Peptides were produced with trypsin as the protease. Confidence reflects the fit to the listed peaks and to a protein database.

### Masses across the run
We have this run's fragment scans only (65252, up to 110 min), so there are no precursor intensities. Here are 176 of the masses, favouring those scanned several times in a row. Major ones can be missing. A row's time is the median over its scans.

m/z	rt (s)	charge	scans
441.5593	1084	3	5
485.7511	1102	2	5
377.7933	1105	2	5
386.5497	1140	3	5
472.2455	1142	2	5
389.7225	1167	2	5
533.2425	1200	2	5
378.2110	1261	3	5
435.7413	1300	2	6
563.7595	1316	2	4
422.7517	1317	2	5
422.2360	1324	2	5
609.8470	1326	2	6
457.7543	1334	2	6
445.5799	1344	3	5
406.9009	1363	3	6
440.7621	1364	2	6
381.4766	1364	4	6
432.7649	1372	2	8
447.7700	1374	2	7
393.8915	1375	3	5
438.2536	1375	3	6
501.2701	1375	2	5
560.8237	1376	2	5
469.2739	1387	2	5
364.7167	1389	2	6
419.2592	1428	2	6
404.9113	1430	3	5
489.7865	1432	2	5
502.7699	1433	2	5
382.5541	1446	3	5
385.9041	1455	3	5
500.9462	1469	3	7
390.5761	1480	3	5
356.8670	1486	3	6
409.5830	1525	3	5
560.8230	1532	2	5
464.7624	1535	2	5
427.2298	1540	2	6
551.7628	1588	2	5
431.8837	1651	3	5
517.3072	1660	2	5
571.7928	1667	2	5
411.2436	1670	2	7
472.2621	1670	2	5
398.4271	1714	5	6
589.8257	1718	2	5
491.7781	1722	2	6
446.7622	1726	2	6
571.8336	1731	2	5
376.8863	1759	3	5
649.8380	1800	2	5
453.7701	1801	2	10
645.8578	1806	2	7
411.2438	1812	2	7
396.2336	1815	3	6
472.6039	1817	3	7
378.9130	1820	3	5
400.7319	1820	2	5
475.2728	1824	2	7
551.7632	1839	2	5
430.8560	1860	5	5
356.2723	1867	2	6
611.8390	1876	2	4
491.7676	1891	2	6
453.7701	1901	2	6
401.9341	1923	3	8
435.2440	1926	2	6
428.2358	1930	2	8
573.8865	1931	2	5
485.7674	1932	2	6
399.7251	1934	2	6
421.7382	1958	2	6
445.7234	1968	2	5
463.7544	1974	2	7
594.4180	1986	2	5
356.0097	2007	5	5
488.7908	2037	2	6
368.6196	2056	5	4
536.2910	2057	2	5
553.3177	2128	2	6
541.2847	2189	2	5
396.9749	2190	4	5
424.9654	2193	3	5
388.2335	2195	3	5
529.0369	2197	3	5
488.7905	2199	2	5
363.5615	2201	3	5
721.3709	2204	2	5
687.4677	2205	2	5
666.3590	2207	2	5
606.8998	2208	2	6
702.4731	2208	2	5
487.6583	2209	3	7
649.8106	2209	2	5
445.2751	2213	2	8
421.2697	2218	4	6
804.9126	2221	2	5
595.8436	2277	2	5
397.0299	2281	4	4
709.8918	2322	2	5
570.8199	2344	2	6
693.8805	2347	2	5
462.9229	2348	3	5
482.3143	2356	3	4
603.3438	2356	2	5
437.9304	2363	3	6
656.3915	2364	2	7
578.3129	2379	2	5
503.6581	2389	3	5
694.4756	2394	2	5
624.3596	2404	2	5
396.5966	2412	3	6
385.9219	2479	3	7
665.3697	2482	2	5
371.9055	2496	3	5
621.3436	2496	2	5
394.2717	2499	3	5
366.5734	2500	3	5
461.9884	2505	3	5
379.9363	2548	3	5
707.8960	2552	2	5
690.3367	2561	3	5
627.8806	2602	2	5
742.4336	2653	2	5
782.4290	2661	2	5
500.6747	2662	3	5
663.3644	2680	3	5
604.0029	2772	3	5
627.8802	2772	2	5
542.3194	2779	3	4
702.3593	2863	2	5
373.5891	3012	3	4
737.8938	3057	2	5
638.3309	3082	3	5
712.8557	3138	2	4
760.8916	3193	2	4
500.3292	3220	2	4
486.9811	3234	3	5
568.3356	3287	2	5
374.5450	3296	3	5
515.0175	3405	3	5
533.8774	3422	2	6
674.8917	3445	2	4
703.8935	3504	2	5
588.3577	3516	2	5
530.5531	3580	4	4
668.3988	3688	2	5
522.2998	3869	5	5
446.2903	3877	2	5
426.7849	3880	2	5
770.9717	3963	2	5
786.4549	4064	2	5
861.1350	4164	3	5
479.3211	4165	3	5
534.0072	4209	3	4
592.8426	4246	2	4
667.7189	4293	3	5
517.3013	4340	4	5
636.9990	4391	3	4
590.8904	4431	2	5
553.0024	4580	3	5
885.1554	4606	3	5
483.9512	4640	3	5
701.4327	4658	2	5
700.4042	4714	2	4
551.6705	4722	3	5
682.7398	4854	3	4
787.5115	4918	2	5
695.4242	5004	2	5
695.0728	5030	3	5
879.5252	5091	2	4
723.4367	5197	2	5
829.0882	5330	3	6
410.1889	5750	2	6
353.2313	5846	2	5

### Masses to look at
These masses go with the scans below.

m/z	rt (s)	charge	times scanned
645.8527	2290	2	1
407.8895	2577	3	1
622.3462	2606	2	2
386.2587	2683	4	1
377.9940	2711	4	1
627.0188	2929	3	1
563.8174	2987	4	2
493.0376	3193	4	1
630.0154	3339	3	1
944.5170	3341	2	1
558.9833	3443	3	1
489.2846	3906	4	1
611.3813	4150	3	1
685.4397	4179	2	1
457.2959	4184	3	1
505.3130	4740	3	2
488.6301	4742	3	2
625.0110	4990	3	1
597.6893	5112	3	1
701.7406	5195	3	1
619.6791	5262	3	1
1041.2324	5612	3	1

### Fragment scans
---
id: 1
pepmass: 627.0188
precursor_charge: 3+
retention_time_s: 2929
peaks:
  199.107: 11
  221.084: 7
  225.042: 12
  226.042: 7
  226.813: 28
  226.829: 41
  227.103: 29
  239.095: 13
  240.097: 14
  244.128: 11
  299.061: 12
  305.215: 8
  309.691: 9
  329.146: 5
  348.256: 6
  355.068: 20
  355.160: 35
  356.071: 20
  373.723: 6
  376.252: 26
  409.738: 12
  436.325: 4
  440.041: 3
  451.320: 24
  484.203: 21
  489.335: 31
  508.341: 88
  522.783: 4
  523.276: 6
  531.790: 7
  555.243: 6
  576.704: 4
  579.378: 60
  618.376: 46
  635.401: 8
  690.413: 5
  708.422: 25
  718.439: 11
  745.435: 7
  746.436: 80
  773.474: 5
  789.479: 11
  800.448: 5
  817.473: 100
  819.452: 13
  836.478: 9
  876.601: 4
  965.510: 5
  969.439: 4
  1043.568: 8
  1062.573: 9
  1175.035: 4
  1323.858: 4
Assignment: [+304.2071]-ALEQAPEQEAGK[+304.2071]
Estimated confidence: confident, 99%
Explained peaks:
mz,ion
817.473,b5
508.341,y2
746.436,b4
579.378,y3
618.376,b3
355.160,int PEQ
489.335,b2
227.103,int PE
376.252,b1
708.422,y4
451.320,y1
484.203,int PEQE
819.452,y5-NH3
409.738,y5-H2O^2
199.107,int PE-CO
789.479,a5
718.439,a4
836.478,y5
1062.573,y7
305.215,tag ion
1043.568,b7
531.790,y7^2
348.256,a1
523.276,y7-NH3^2
555.243,int PEQEA
690.413,y4-H2O
800.448,b5-NH3
329.146,int EQA
522.783,y7-H2O^2

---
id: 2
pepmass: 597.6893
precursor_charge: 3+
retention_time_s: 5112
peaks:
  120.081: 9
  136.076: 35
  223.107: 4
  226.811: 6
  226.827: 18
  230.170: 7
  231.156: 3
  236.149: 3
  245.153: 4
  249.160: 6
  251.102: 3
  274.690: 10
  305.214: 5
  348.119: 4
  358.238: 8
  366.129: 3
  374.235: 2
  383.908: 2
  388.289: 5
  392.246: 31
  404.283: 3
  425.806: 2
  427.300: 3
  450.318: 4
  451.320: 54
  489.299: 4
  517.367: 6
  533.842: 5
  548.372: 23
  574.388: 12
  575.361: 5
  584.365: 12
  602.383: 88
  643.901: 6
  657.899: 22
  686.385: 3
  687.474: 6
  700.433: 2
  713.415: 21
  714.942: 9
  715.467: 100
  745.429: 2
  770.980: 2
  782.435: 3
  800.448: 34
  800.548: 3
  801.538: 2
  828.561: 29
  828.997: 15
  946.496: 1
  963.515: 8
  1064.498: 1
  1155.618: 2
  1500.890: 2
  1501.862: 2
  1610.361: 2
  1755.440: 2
Assignment: [+304.2071]-SPILLYSDFK[+304.2071]
Estimated confidence: confident, 99%
Explained peaks:
mz,ion
715.467,b4
602.383,b3
451.320,y1
136.076,immonium Y
800.448,y4
392.246,b1
713.415,y3
574.388,a3
120.081,immonium F
963.515,y5
687.474,a4
305.214,tag ion
348.119,int YSD-H2O
489.299,b2
223.107,int YS-CO
251.102,int YS
366.129,int YSD
782.435,y4-H2O

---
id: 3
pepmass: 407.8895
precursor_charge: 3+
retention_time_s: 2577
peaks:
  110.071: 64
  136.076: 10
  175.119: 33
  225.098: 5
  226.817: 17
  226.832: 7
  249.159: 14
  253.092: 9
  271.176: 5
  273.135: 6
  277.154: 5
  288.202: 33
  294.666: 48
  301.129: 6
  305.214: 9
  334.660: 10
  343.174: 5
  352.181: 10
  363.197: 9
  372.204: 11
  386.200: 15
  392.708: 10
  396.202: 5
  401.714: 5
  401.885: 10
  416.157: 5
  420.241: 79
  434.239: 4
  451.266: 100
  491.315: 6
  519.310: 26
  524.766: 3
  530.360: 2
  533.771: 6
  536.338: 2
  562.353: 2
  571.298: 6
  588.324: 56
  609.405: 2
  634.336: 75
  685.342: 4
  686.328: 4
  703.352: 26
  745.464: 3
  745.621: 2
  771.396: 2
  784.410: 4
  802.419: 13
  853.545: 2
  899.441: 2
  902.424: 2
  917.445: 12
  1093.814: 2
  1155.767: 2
Assignment: [+304.2071]-DVDHYIR
Estimated confidence: confident, 99%
Explained peaks:
mz,ion
451.266,y3
420.241,b1
634.336,b3
110.071,immonium H
588.324,y4
294.666,y4^2
288.202,y2
175.119,y1
519.310,b2
703.352,y5
386.200,b4^2
249.159,int YI-CO
802.419,y6
392.708,y6-H2O^2
401.885,precursor-H2O^3
136.076,immonium Y
352.181,y5^2
253.092,int DH
305.214,tag ion
491.315,a2
273.135,int HY-CO
571.298,y4-NH3
301.129,int HY
416.157,int DHY
271.176,y2-NH3
343.174,y5-H2O^2
277.154,int YI
401.714,y6^2
225.098,int DH-CO
434.239,y3-NH3
784.410,y6-H2O
685.342,y5-H2O
686.328,y5-NH3
771.396,b4

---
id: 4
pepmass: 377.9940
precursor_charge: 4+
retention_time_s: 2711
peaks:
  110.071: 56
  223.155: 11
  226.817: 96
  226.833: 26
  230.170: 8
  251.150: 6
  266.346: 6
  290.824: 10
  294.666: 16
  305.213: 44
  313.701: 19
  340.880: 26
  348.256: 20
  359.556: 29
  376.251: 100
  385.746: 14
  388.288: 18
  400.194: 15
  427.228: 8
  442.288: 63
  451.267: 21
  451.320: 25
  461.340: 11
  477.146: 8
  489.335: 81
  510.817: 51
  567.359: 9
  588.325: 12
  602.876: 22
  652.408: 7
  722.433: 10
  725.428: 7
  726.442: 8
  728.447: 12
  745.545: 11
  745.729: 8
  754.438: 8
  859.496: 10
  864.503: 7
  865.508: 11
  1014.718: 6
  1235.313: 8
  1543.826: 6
Assignment: [+304.2071]-AIHIYRK[+304.2071]
Estimated confidence: fairly confident, 90%
Explained peaks:
mz,ion
376.251,b1
489.335,b2
442.288,y4^2
110.071,immonium H
510.817,y5^2
305.213,tag ion
340.880,y5^3
451.320,y1
348.256,a1
313.701,b3^2
385.746,y3^2
223.155,int IH-CO
461.340,a2
567.359,y6^2
251.150,int IH

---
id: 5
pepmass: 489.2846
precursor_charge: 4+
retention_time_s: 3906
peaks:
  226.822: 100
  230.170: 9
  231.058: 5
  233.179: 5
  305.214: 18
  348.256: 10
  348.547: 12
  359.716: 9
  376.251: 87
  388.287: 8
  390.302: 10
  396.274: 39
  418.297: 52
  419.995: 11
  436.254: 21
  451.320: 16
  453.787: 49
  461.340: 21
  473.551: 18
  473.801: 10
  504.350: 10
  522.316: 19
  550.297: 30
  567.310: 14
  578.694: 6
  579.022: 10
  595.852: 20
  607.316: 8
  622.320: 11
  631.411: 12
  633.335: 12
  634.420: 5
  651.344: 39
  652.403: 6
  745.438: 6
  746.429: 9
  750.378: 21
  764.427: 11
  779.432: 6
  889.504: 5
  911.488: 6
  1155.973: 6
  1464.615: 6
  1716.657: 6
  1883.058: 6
Assignment: [+304.2071]-MNTLFHN[+0.9840]ALK[+304.2071]R
Estimated confidence: confident, 98%
Explained peaks:
mz,ion
453.787,y5^2
396.274,y4^2
651.344,b3
550.297,b2
436.254,b1
595.852,y7^2
522.316,y6^2
305.214,tag ion
348.547,y6^3
633.335,b3-H2O
764.427,b4
911.488,b5

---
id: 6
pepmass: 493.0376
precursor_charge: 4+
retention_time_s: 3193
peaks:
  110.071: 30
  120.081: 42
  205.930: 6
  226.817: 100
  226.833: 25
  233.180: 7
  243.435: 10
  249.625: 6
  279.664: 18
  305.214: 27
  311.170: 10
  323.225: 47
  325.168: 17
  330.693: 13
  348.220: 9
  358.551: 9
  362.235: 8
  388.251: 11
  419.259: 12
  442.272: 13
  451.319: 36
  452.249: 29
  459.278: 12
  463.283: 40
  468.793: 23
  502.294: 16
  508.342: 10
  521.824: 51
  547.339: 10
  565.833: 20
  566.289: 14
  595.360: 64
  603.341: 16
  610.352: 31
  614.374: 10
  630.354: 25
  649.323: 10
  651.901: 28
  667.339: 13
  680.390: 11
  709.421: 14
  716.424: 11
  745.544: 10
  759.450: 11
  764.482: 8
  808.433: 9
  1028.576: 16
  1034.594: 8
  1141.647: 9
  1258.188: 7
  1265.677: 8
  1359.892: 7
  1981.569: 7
Assignment: [+304.2071]-M[+15.9949]NTLFHNALK[+304.2071]R
Estimated confidence: confident, 98%
Explained peaks:
mz,ion
595.360,y7^2
521.824,y6^2
120.081,immonium F
110.071,immonium H
452.249,b1
651.901,y8^2
305.214,tag ion
603.341,b3-CH4SO
502.294,b2-CH4SO
566.289,b2
667.339,b3
759.450,y10^2
716.424,b4-CH4SO
649.323,b3-H2O
348.220,y6^3

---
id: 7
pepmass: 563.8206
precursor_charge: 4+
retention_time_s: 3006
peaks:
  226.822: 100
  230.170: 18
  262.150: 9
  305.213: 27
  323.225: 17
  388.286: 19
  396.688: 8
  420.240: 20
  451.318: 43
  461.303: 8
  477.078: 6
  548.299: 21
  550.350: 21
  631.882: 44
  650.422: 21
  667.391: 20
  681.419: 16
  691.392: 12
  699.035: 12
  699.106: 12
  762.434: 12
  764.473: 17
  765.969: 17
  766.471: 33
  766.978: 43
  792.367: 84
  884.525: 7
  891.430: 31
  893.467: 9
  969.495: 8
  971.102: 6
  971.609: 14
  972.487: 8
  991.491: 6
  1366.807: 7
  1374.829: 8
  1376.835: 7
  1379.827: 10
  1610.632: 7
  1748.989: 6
Assignment: [+304.2071]-DQEDVVYK[+304.2071]SEK[+304.2071]
Estimated confidence: confident, 99%
Explained peaks:
mz,ion
792.367,b4
631.882,y5^2
451.318,y1
891.430,b5
305.213,tag ion
548.299,b2
550.350,y4^2
667.391,y3
420.240,b1
681.419,y6^2
972.487,b6-H2O

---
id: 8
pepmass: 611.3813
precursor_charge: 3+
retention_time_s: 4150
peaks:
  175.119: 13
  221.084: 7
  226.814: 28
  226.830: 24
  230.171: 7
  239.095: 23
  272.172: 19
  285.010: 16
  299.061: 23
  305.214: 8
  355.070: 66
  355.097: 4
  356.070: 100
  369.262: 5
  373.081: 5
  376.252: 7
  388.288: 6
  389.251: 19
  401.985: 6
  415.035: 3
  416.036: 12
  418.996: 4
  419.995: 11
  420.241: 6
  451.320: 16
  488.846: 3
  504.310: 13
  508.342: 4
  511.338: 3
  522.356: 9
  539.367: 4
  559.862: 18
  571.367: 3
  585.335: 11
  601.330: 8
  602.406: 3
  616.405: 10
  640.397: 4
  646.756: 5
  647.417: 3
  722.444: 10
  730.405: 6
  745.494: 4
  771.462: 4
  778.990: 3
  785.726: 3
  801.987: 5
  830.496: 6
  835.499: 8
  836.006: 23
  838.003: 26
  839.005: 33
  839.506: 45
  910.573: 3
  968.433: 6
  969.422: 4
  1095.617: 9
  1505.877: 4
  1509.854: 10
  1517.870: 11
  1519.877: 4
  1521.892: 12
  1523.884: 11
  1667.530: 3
Assignment: [+304.2071]-K[+304.2071]GPLNLPN[+0.9840]LTR
Estimated confidence: tentative, 40%
Explained peaks:
mz,ion
389.251,y3
559.862,b5^2
175.119,y1
722.444,b8^2
616.405,b6^2
1095.617,y10
601.330,y5
305.214,tag ion
369.262,b1^2
778.990,b9^2

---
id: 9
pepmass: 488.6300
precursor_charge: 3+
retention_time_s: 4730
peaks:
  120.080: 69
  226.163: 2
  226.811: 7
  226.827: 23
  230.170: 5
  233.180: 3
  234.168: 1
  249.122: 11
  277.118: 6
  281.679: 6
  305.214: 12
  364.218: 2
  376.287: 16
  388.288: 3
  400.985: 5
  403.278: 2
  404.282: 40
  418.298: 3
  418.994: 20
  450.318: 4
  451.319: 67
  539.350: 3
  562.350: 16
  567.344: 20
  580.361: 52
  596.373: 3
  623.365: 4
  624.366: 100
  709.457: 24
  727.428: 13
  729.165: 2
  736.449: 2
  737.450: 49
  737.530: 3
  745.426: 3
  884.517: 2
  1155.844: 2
Assignment: [+304.2071]-VYGLFEK[+304.2071]
Estimated confidence: confident, 99%
Explained peaks:
mz,ion
624.366,b3
120.080,immonium F
451.319,y1
580.361,y2
737.450,b4
404.282,b1
709.457,a4
567.344,b2
562.350,y2-H2O
376.287,a1
727.428,y3
305.214,tag ion
249.122,int FE-CO
281.679,y2-H2O^2
277.118,int FE
539.350,a2
596.373,a3
884.517,b5
364.218,y3^2
226.163,y1^2

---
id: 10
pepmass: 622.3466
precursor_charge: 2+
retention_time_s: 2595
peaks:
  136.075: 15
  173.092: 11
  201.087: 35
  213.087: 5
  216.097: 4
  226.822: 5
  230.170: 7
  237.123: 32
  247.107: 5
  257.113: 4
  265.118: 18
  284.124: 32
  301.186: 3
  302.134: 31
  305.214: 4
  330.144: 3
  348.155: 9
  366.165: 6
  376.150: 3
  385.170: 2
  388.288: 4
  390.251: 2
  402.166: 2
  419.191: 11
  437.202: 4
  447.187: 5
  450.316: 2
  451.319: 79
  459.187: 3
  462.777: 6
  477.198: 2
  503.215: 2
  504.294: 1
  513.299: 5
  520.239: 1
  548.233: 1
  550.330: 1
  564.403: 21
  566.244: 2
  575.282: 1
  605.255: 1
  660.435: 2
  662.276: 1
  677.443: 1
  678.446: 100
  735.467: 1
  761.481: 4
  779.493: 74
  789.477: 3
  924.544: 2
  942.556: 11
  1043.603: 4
Assignment: AETYTGGLK[+304.2071]
Estimated confidence: confident, 99%
Explained peaks:
mz,ion
678.446,y4
451.319,y1
779.493,y5
201.087,b2
284.124,b3-H2O
237.123,int TY-CO
302.134,b3
564.403,y2
265.118,int TY
136.075,immonium Y
173.092,a2
942.556,y6
348.155,int TYT-H2O
462.777,y6-H2O^2
366.165,int TYT
247.107,int TY-H2O
513.299,y7-H2O^2
447.187,b4-H2O
305.214,tag ion
216.097,int TGG
761.481,y5-H2O
1043.603,y7
390.251,y5^2
924.544,y6-H2O
566.244,b5
660.435,y4-H2O
662.276,b7-H2O
548.233,b5-H2O
605.255,b6-H2O

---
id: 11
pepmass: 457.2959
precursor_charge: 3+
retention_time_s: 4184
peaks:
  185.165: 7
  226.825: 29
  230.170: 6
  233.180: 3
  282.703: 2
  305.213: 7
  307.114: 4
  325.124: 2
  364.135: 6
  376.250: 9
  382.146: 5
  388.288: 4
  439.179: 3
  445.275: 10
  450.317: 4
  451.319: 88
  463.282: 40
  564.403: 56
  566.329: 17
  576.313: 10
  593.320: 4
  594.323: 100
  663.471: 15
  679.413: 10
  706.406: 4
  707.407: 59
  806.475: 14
Assignment: [+304.2071]-ASMIVIK[+304.2071]
Estimated confidence: confident, 98%
Explained peaks:
mz,ion
594.323,b3
451.319,y1
707.407,b4
564.403,y2
463.282,b2
566.329,a3
663.471,y3
806.475,b5
576.313,b3-H2O
679.413,a4
445.275,b2-H2O
376.250,b1
305.213,tag ion
282.703,y2^2

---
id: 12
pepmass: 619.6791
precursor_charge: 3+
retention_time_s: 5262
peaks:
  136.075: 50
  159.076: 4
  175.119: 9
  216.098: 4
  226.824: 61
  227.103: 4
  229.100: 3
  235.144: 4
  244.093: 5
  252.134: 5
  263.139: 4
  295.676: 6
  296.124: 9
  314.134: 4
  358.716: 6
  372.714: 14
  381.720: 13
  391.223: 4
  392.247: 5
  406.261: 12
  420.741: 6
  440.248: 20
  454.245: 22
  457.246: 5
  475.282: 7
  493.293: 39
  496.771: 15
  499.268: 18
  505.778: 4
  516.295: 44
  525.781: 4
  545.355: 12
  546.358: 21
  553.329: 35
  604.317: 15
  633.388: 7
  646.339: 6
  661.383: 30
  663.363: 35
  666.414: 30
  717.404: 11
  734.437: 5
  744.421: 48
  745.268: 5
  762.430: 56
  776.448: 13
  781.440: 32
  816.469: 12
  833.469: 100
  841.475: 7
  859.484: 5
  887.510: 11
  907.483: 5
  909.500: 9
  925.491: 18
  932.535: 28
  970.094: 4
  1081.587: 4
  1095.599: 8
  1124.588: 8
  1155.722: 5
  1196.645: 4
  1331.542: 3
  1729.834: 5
Assignment: [+304.2071]-STPATYVGLFPMIR
Estimated confidence: confident, 99%
Explained peaks:
mz,ion
833.469,y7
762.430,b5
136.075,immonium Y
744.421,b5-H2O
516.295,y4
493.293,b2
663.363,y5
661.383,b4
932.535,y8
499.268,y4-NH3
925.491,b6
776.448,y6
175.119,y1
1095.599,y9
633.388,a4
475.282,b2-H2O
646.339,y5-NH3
734.437,a5
392.247,b1
907.483,b6-H2O
235.144,int YV-CO
1196.645,y10
1081.587,b8
263.139,int YV
229.100,int PM
Probable co-eluting peptide: [+304.2071]-VAAPESLAVLFNPAR (3+), giving b3 546.358, y5 604.317, y6 717.404, y7 816.469, b6 859.484, y8 887.510

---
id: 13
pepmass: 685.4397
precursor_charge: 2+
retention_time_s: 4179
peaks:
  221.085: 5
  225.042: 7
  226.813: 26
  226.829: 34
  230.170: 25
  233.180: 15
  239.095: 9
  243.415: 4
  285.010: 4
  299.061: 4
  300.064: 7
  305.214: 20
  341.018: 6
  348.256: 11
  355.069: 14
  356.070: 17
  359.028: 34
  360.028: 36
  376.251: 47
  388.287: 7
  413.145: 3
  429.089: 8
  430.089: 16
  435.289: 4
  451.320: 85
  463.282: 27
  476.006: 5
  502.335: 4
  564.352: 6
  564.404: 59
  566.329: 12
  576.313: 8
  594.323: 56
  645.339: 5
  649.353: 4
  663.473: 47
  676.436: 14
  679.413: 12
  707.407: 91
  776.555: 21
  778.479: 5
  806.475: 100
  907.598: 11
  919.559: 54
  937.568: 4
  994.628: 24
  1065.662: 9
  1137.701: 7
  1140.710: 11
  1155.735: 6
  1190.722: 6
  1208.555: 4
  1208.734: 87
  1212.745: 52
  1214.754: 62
Same neutral mass as scan 11, at another charge and at about the same time. Recurring here: that scan's b1, b2, b3, b4, b5, y1, y2 and y3.
Assignment: [+304.2071]-ASMIVIK[+304.2071]
Estimated confidence: confident, 99%
Explained peaks:
mz,ion
806.475,b5
707.407,b4
451.320,y1
564.404,y2
594.323,b3
919.559,b6
663.473,y3
376.251,b1
463.282,b2
994.628,y6
776.555,y4
305.214,tag ion
676.436,precursor-H2O^2
679.413,a4
566.329,a3
348.256,a1
907.598,y5
576.313,b3-H2O
778.479,a5
435.289,a2

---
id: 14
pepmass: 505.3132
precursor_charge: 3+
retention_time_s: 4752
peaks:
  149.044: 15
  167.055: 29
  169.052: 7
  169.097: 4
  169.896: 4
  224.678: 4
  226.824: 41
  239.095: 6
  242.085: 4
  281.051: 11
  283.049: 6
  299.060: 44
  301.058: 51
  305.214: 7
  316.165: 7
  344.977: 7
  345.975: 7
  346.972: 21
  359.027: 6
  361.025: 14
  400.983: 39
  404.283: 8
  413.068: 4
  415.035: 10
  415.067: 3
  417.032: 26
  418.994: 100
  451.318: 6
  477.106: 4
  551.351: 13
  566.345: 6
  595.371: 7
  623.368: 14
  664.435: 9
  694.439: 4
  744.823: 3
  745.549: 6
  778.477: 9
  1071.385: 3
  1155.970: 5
Assignment: [+304.2071]-VFLNIGDK[+304.2071]
Estimated confidence: fairly confident, 90%
Explained peaks:
mz,ion
623.368,y3
551.351,b2
778.477,b4
664.435,b3
404.283,b1
305.214,tag ion
451.318,y1
566.345,y2

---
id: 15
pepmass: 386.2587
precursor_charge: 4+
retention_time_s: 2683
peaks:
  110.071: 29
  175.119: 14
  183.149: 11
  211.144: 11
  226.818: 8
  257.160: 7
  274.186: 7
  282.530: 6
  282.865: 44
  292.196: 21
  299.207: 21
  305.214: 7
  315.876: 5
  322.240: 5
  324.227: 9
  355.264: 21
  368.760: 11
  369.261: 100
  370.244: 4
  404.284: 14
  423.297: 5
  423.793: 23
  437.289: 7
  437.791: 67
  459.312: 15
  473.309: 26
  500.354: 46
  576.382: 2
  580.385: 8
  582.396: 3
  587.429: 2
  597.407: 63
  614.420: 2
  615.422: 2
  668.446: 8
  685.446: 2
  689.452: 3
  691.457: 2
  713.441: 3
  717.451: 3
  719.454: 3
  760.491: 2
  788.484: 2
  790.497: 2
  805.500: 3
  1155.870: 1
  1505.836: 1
Assignment: [+304.2071]-K[+304.2071]HAPLLVR
Estimated confidence: confident, 99%
Explained peaks:
mz,ion
369.261,b1^2
437.791,b2^2
597.407,y5
500.354,y4
110.071,immonium H
473.309,b3^2
299.207,y5^2
292.196,b2^3
175.119,y1
183.149,int PL-CO
211.144,int PL
324.227,int PLL
668.446,y6
580.385,y5-NH3
274.186,y2
257.160,y2-NH3
305.214,tag ion
423.297,int PLLV
315.876,b3^3
370.244,y3-NH3
805.500,y7
788.484,y7-NH3

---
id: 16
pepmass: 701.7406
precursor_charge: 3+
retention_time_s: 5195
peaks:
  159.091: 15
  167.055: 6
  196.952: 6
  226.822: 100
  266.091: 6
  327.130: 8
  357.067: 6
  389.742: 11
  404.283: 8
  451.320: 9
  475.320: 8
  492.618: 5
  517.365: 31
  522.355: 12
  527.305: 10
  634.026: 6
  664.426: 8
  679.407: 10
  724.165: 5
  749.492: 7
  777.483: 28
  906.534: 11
Assignment: [+304.2071]-AVFGVQFSDALAAAK[+304.2071]
Estimated confidence: fairly confident, 90%
Explained peaks:
mz,ion
522.355,y2
906.534,b6
679.407,b4
451.320,y1
475.320,b2
664.426,y4

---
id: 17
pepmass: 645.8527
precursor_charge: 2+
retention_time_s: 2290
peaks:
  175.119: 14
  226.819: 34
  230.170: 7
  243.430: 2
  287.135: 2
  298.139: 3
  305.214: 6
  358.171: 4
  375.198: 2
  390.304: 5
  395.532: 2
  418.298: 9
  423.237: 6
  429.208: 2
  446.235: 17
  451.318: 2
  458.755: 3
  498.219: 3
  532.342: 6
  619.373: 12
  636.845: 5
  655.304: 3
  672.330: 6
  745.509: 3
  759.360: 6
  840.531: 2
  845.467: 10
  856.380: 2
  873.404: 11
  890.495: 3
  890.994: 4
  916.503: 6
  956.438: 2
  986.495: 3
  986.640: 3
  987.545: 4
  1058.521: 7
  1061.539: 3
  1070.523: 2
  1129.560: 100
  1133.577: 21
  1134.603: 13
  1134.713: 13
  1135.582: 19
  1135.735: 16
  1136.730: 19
Assignment: [+304.2071]-LNSPEAAER
Estimated confidence: confident, 99%
Explained peaks:
mz,ion
446.235,y4
175.119,y1
619.373,b3
873.404,y8
845.467,b5
418.298,b1
672.330,y6
532.342,b2
305.214,tag ion
916.503,b6
759.360,y7
636.845,precursor-H2O^2
390.304,a1
987.545,b7
358.171,y3-NH3
655.304,y6-NH3
298.139,int PEA
498.219,int PEAAE
375.198,y3
429.208,y4-NH3
287.135,y2-NH3
856.380,y8-NH3

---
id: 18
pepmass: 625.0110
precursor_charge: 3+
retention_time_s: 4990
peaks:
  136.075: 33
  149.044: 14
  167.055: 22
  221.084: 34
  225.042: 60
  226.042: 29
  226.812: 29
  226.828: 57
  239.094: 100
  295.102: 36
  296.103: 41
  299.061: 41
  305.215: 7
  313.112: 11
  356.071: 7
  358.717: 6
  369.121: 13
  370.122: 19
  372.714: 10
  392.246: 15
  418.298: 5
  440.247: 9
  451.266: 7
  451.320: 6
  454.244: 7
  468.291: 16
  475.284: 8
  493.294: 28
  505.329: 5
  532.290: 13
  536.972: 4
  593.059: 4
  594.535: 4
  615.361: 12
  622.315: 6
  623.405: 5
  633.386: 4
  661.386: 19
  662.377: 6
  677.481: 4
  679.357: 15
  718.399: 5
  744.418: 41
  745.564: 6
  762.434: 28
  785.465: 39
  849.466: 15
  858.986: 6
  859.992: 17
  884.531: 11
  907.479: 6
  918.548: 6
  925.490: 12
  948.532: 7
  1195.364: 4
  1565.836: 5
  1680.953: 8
Relative to scan 12, this peptide measures about 16.00 Da heavier. Recurring here: scan 12's b1, b2, b4, b5 and b6. Shifted by that mass: scan 12's y4 to 532.290, y5 to 679.357, y7 to 849.466, y8 to 948.532.
Assignment: [+304.2071]-STPATYVGLFPM[+15.9949]IR
Estimated confidence: confident, 99%
Explained peaks:
mz,ion
744.418,b5-H2O
785.465,y7-CH4SO
136.075,immonium Y
762.434,b5
493.294,b2
661.386,b4
468.291,y4-CH4SO
679.357,y5
392.246,b1
849.466,y7
532.290,y4
615.361,y5-CH4SO
925.490,b6
884.531,y8-CH4SO
475.284,b2-H2O
948.532,y8
305.215,tag ion
907.479,b6-H2O
633.386,a4

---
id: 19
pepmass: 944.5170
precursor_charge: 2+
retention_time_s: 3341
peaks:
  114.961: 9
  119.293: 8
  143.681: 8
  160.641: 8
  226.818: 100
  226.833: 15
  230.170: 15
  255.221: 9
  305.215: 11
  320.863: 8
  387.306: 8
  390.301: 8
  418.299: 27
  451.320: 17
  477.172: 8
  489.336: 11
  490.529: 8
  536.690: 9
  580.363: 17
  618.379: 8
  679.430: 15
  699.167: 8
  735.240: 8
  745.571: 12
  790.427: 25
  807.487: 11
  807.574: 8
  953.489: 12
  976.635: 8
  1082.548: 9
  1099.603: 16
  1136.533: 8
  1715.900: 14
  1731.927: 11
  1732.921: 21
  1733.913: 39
Assignment: [+304.2071]-LAEGDYQQVEK[+304.2071]
Estimated confidence: confident, 99%
Explained peaks:
mz,ion
418.299,b1
790.427,b5
580.363,y2
451.320,y1
679.430,y3
953.489,b6
489.336,b2
807.487,y4
305.215,tag ion
390.301,a1
618.379,b3

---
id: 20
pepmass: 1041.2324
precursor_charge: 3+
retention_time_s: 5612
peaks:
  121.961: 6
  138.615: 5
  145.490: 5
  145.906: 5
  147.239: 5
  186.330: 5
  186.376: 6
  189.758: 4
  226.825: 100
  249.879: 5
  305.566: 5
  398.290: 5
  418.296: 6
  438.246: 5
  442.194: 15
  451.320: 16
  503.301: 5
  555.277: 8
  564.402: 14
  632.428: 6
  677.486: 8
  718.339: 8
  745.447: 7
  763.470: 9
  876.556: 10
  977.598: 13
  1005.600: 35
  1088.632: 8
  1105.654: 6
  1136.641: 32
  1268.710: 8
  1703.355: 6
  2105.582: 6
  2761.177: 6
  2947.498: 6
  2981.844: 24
Assignment: [+304.2071]-LLTMIEMPTGGELYYQGQDLLK[+304.2071]
Estimated confidence: confident, 99%
Explained peaks:
mz,ion
1005.600,b6
1136.641,b7
451.320,y1
442.194,int PTGGE
564.402,y2
977.598,y6
876.556,b5
763.470,b4
1088.632,y7-NH3
1268.710,y8
677.486,y3
555.277,int PTGGEL
632.428,b3
418.296,b1
1105.654,y7

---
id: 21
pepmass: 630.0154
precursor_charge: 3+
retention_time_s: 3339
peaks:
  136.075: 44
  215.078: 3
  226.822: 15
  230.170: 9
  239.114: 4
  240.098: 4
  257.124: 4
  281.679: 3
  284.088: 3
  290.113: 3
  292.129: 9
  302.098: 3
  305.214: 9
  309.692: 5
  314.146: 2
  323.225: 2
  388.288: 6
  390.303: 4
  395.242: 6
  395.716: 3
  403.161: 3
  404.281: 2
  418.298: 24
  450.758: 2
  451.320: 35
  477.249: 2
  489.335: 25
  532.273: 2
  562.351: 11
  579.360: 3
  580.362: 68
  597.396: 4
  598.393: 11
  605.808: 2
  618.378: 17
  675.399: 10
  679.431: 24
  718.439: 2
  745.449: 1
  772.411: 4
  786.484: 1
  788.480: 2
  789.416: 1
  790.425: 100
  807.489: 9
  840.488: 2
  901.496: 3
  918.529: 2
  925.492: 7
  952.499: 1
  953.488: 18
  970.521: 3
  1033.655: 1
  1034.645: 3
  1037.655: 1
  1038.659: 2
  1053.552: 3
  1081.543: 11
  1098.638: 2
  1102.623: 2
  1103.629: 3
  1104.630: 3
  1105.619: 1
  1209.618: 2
Same neutral mass as scan 19, at another charge and at about the same time. The peaks in common include that scan's b2, b3, b5, b6, y1, y2, y3 and y4.
Assignment: [+304.2071]-LAEGDYQQVEK[+304.2071]
Estimated confidence: confident, 99%
Explained peaks:
mz,ion
790.425,b5
580.362,y2
136.075,immonium Y
451.320,y1
489.335,b2
679.431,y3
418.298,b1
953.488,b6
618.378,b3
562.351,y2-H2O
1081.543,b7
675.399,b4
305.214,tag ion
807.489,y4
292.129,int YQ
925.492,a6
395.242,y4-H2O^2
772.411,b5-H2O
257.124,int QQ
390.303,a1
281.679,y2-H2O^2
302.098,int EGD
284.088,int EGD-H2O
1053.552,a7
918.529,y5-NH3

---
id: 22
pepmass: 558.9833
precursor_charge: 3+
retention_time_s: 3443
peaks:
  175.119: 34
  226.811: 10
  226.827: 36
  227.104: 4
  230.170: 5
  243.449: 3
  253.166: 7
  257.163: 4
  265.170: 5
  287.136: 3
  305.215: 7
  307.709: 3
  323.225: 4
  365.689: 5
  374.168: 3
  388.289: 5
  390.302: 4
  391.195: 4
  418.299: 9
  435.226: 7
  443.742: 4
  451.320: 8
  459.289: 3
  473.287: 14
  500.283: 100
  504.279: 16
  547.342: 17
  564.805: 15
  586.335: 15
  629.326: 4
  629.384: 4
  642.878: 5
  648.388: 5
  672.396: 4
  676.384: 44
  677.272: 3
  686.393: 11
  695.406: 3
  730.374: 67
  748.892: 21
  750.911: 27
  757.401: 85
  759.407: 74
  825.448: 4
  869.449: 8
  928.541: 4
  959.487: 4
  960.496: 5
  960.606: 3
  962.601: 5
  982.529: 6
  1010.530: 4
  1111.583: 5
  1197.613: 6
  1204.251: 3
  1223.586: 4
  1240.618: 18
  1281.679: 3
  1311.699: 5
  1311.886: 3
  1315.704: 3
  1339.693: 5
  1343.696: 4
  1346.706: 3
Assignment: [+304.2071]-IEEIRPELSER
Estimated confidence: confident, 99%
Explained peaks:
mz,ion
500.283,y8^2
730.374,y6
676.384,b3
175.119,y1
750.911,b10^2
1240.618,y10-NH3
547.342,b2
504.279,y4
564.805,y9^2
586.335,b7^2
473.287,b5^2
686.393,b9^2
418.299,b1
869.449,y7-NH3
435.226,y7-NH3^2
305.215,tag ion
982.529,y8-NH3
648.388,a3
1111.583,y9-NH3
365.689,y6^2
642.878,b8^2
629.326,y10^2
928.541,b5-NH3
390.302,a1
391.195,y3
227.104,int PE
443.742,y7^2
374.168,y3-NH3
287.136,y2-NH3

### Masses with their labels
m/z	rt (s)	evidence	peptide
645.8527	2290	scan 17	[+304.2071]-LNSPEAAER
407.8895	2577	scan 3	[+304.2071]-DVDHYIR
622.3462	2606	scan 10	AETYTGGLK[+304.2071]
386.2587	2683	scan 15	[+304.2071]-K[+304.2071]HAPLLVR
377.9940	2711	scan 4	[+304.2071]-AIHIYRK[+304.2071]
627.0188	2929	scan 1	[+304.2071]-ALEQAPEQEAGK[+304.2071]
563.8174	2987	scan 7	[+304.2071]-DQEDVVYK[+304.2071]SEK[+304.2071]
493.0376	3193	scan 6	[+304.2071]-M[+15.9949]NTLFHNALK[+304.2071]R
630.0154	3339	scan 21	[+304.2071]-LAEGDYQQVEK[+304.2071]
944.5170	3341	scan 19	[+304.2071]-LAEGDYQQVEK[+304.2071]
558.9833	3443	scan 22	[+304.2071]-IEEIRPELSER
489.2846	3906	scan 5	[+304.2071]-MNTLFHN[+0.9840]ALK[+304.2071]R
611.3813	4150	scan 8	[+304.2071]-K[+304.2071]GPLNLPN[+0.9840]LTR (only a guess)
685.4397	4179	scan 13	[+304.2071]-ASMIVIK[+304.2071]
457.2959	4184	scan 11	[+304.2071]-ASMIVIK[+304.2071]
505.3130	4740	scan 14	[+304.2071]-VFLNIGDK[+304.2071]
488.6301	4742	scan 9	[+304.2071]-VYGLFEK[+304.2071]
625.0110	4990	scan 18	[+304.2071]-STPATYVGLFPM[+15.9949]IR
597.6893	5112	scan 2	[+304.2071]-SPILLYSDFK[+304.2071]
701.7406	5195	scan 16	[+304.2071]-AVFGVQFSDALAAAK[+304.2071]
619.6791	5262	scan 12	[+304.2071]-STPATYVGLFPMIR
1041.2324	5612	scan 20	[+304.2071]-LLTMIEMPTGGELYYQGQDLLK[+304.2071]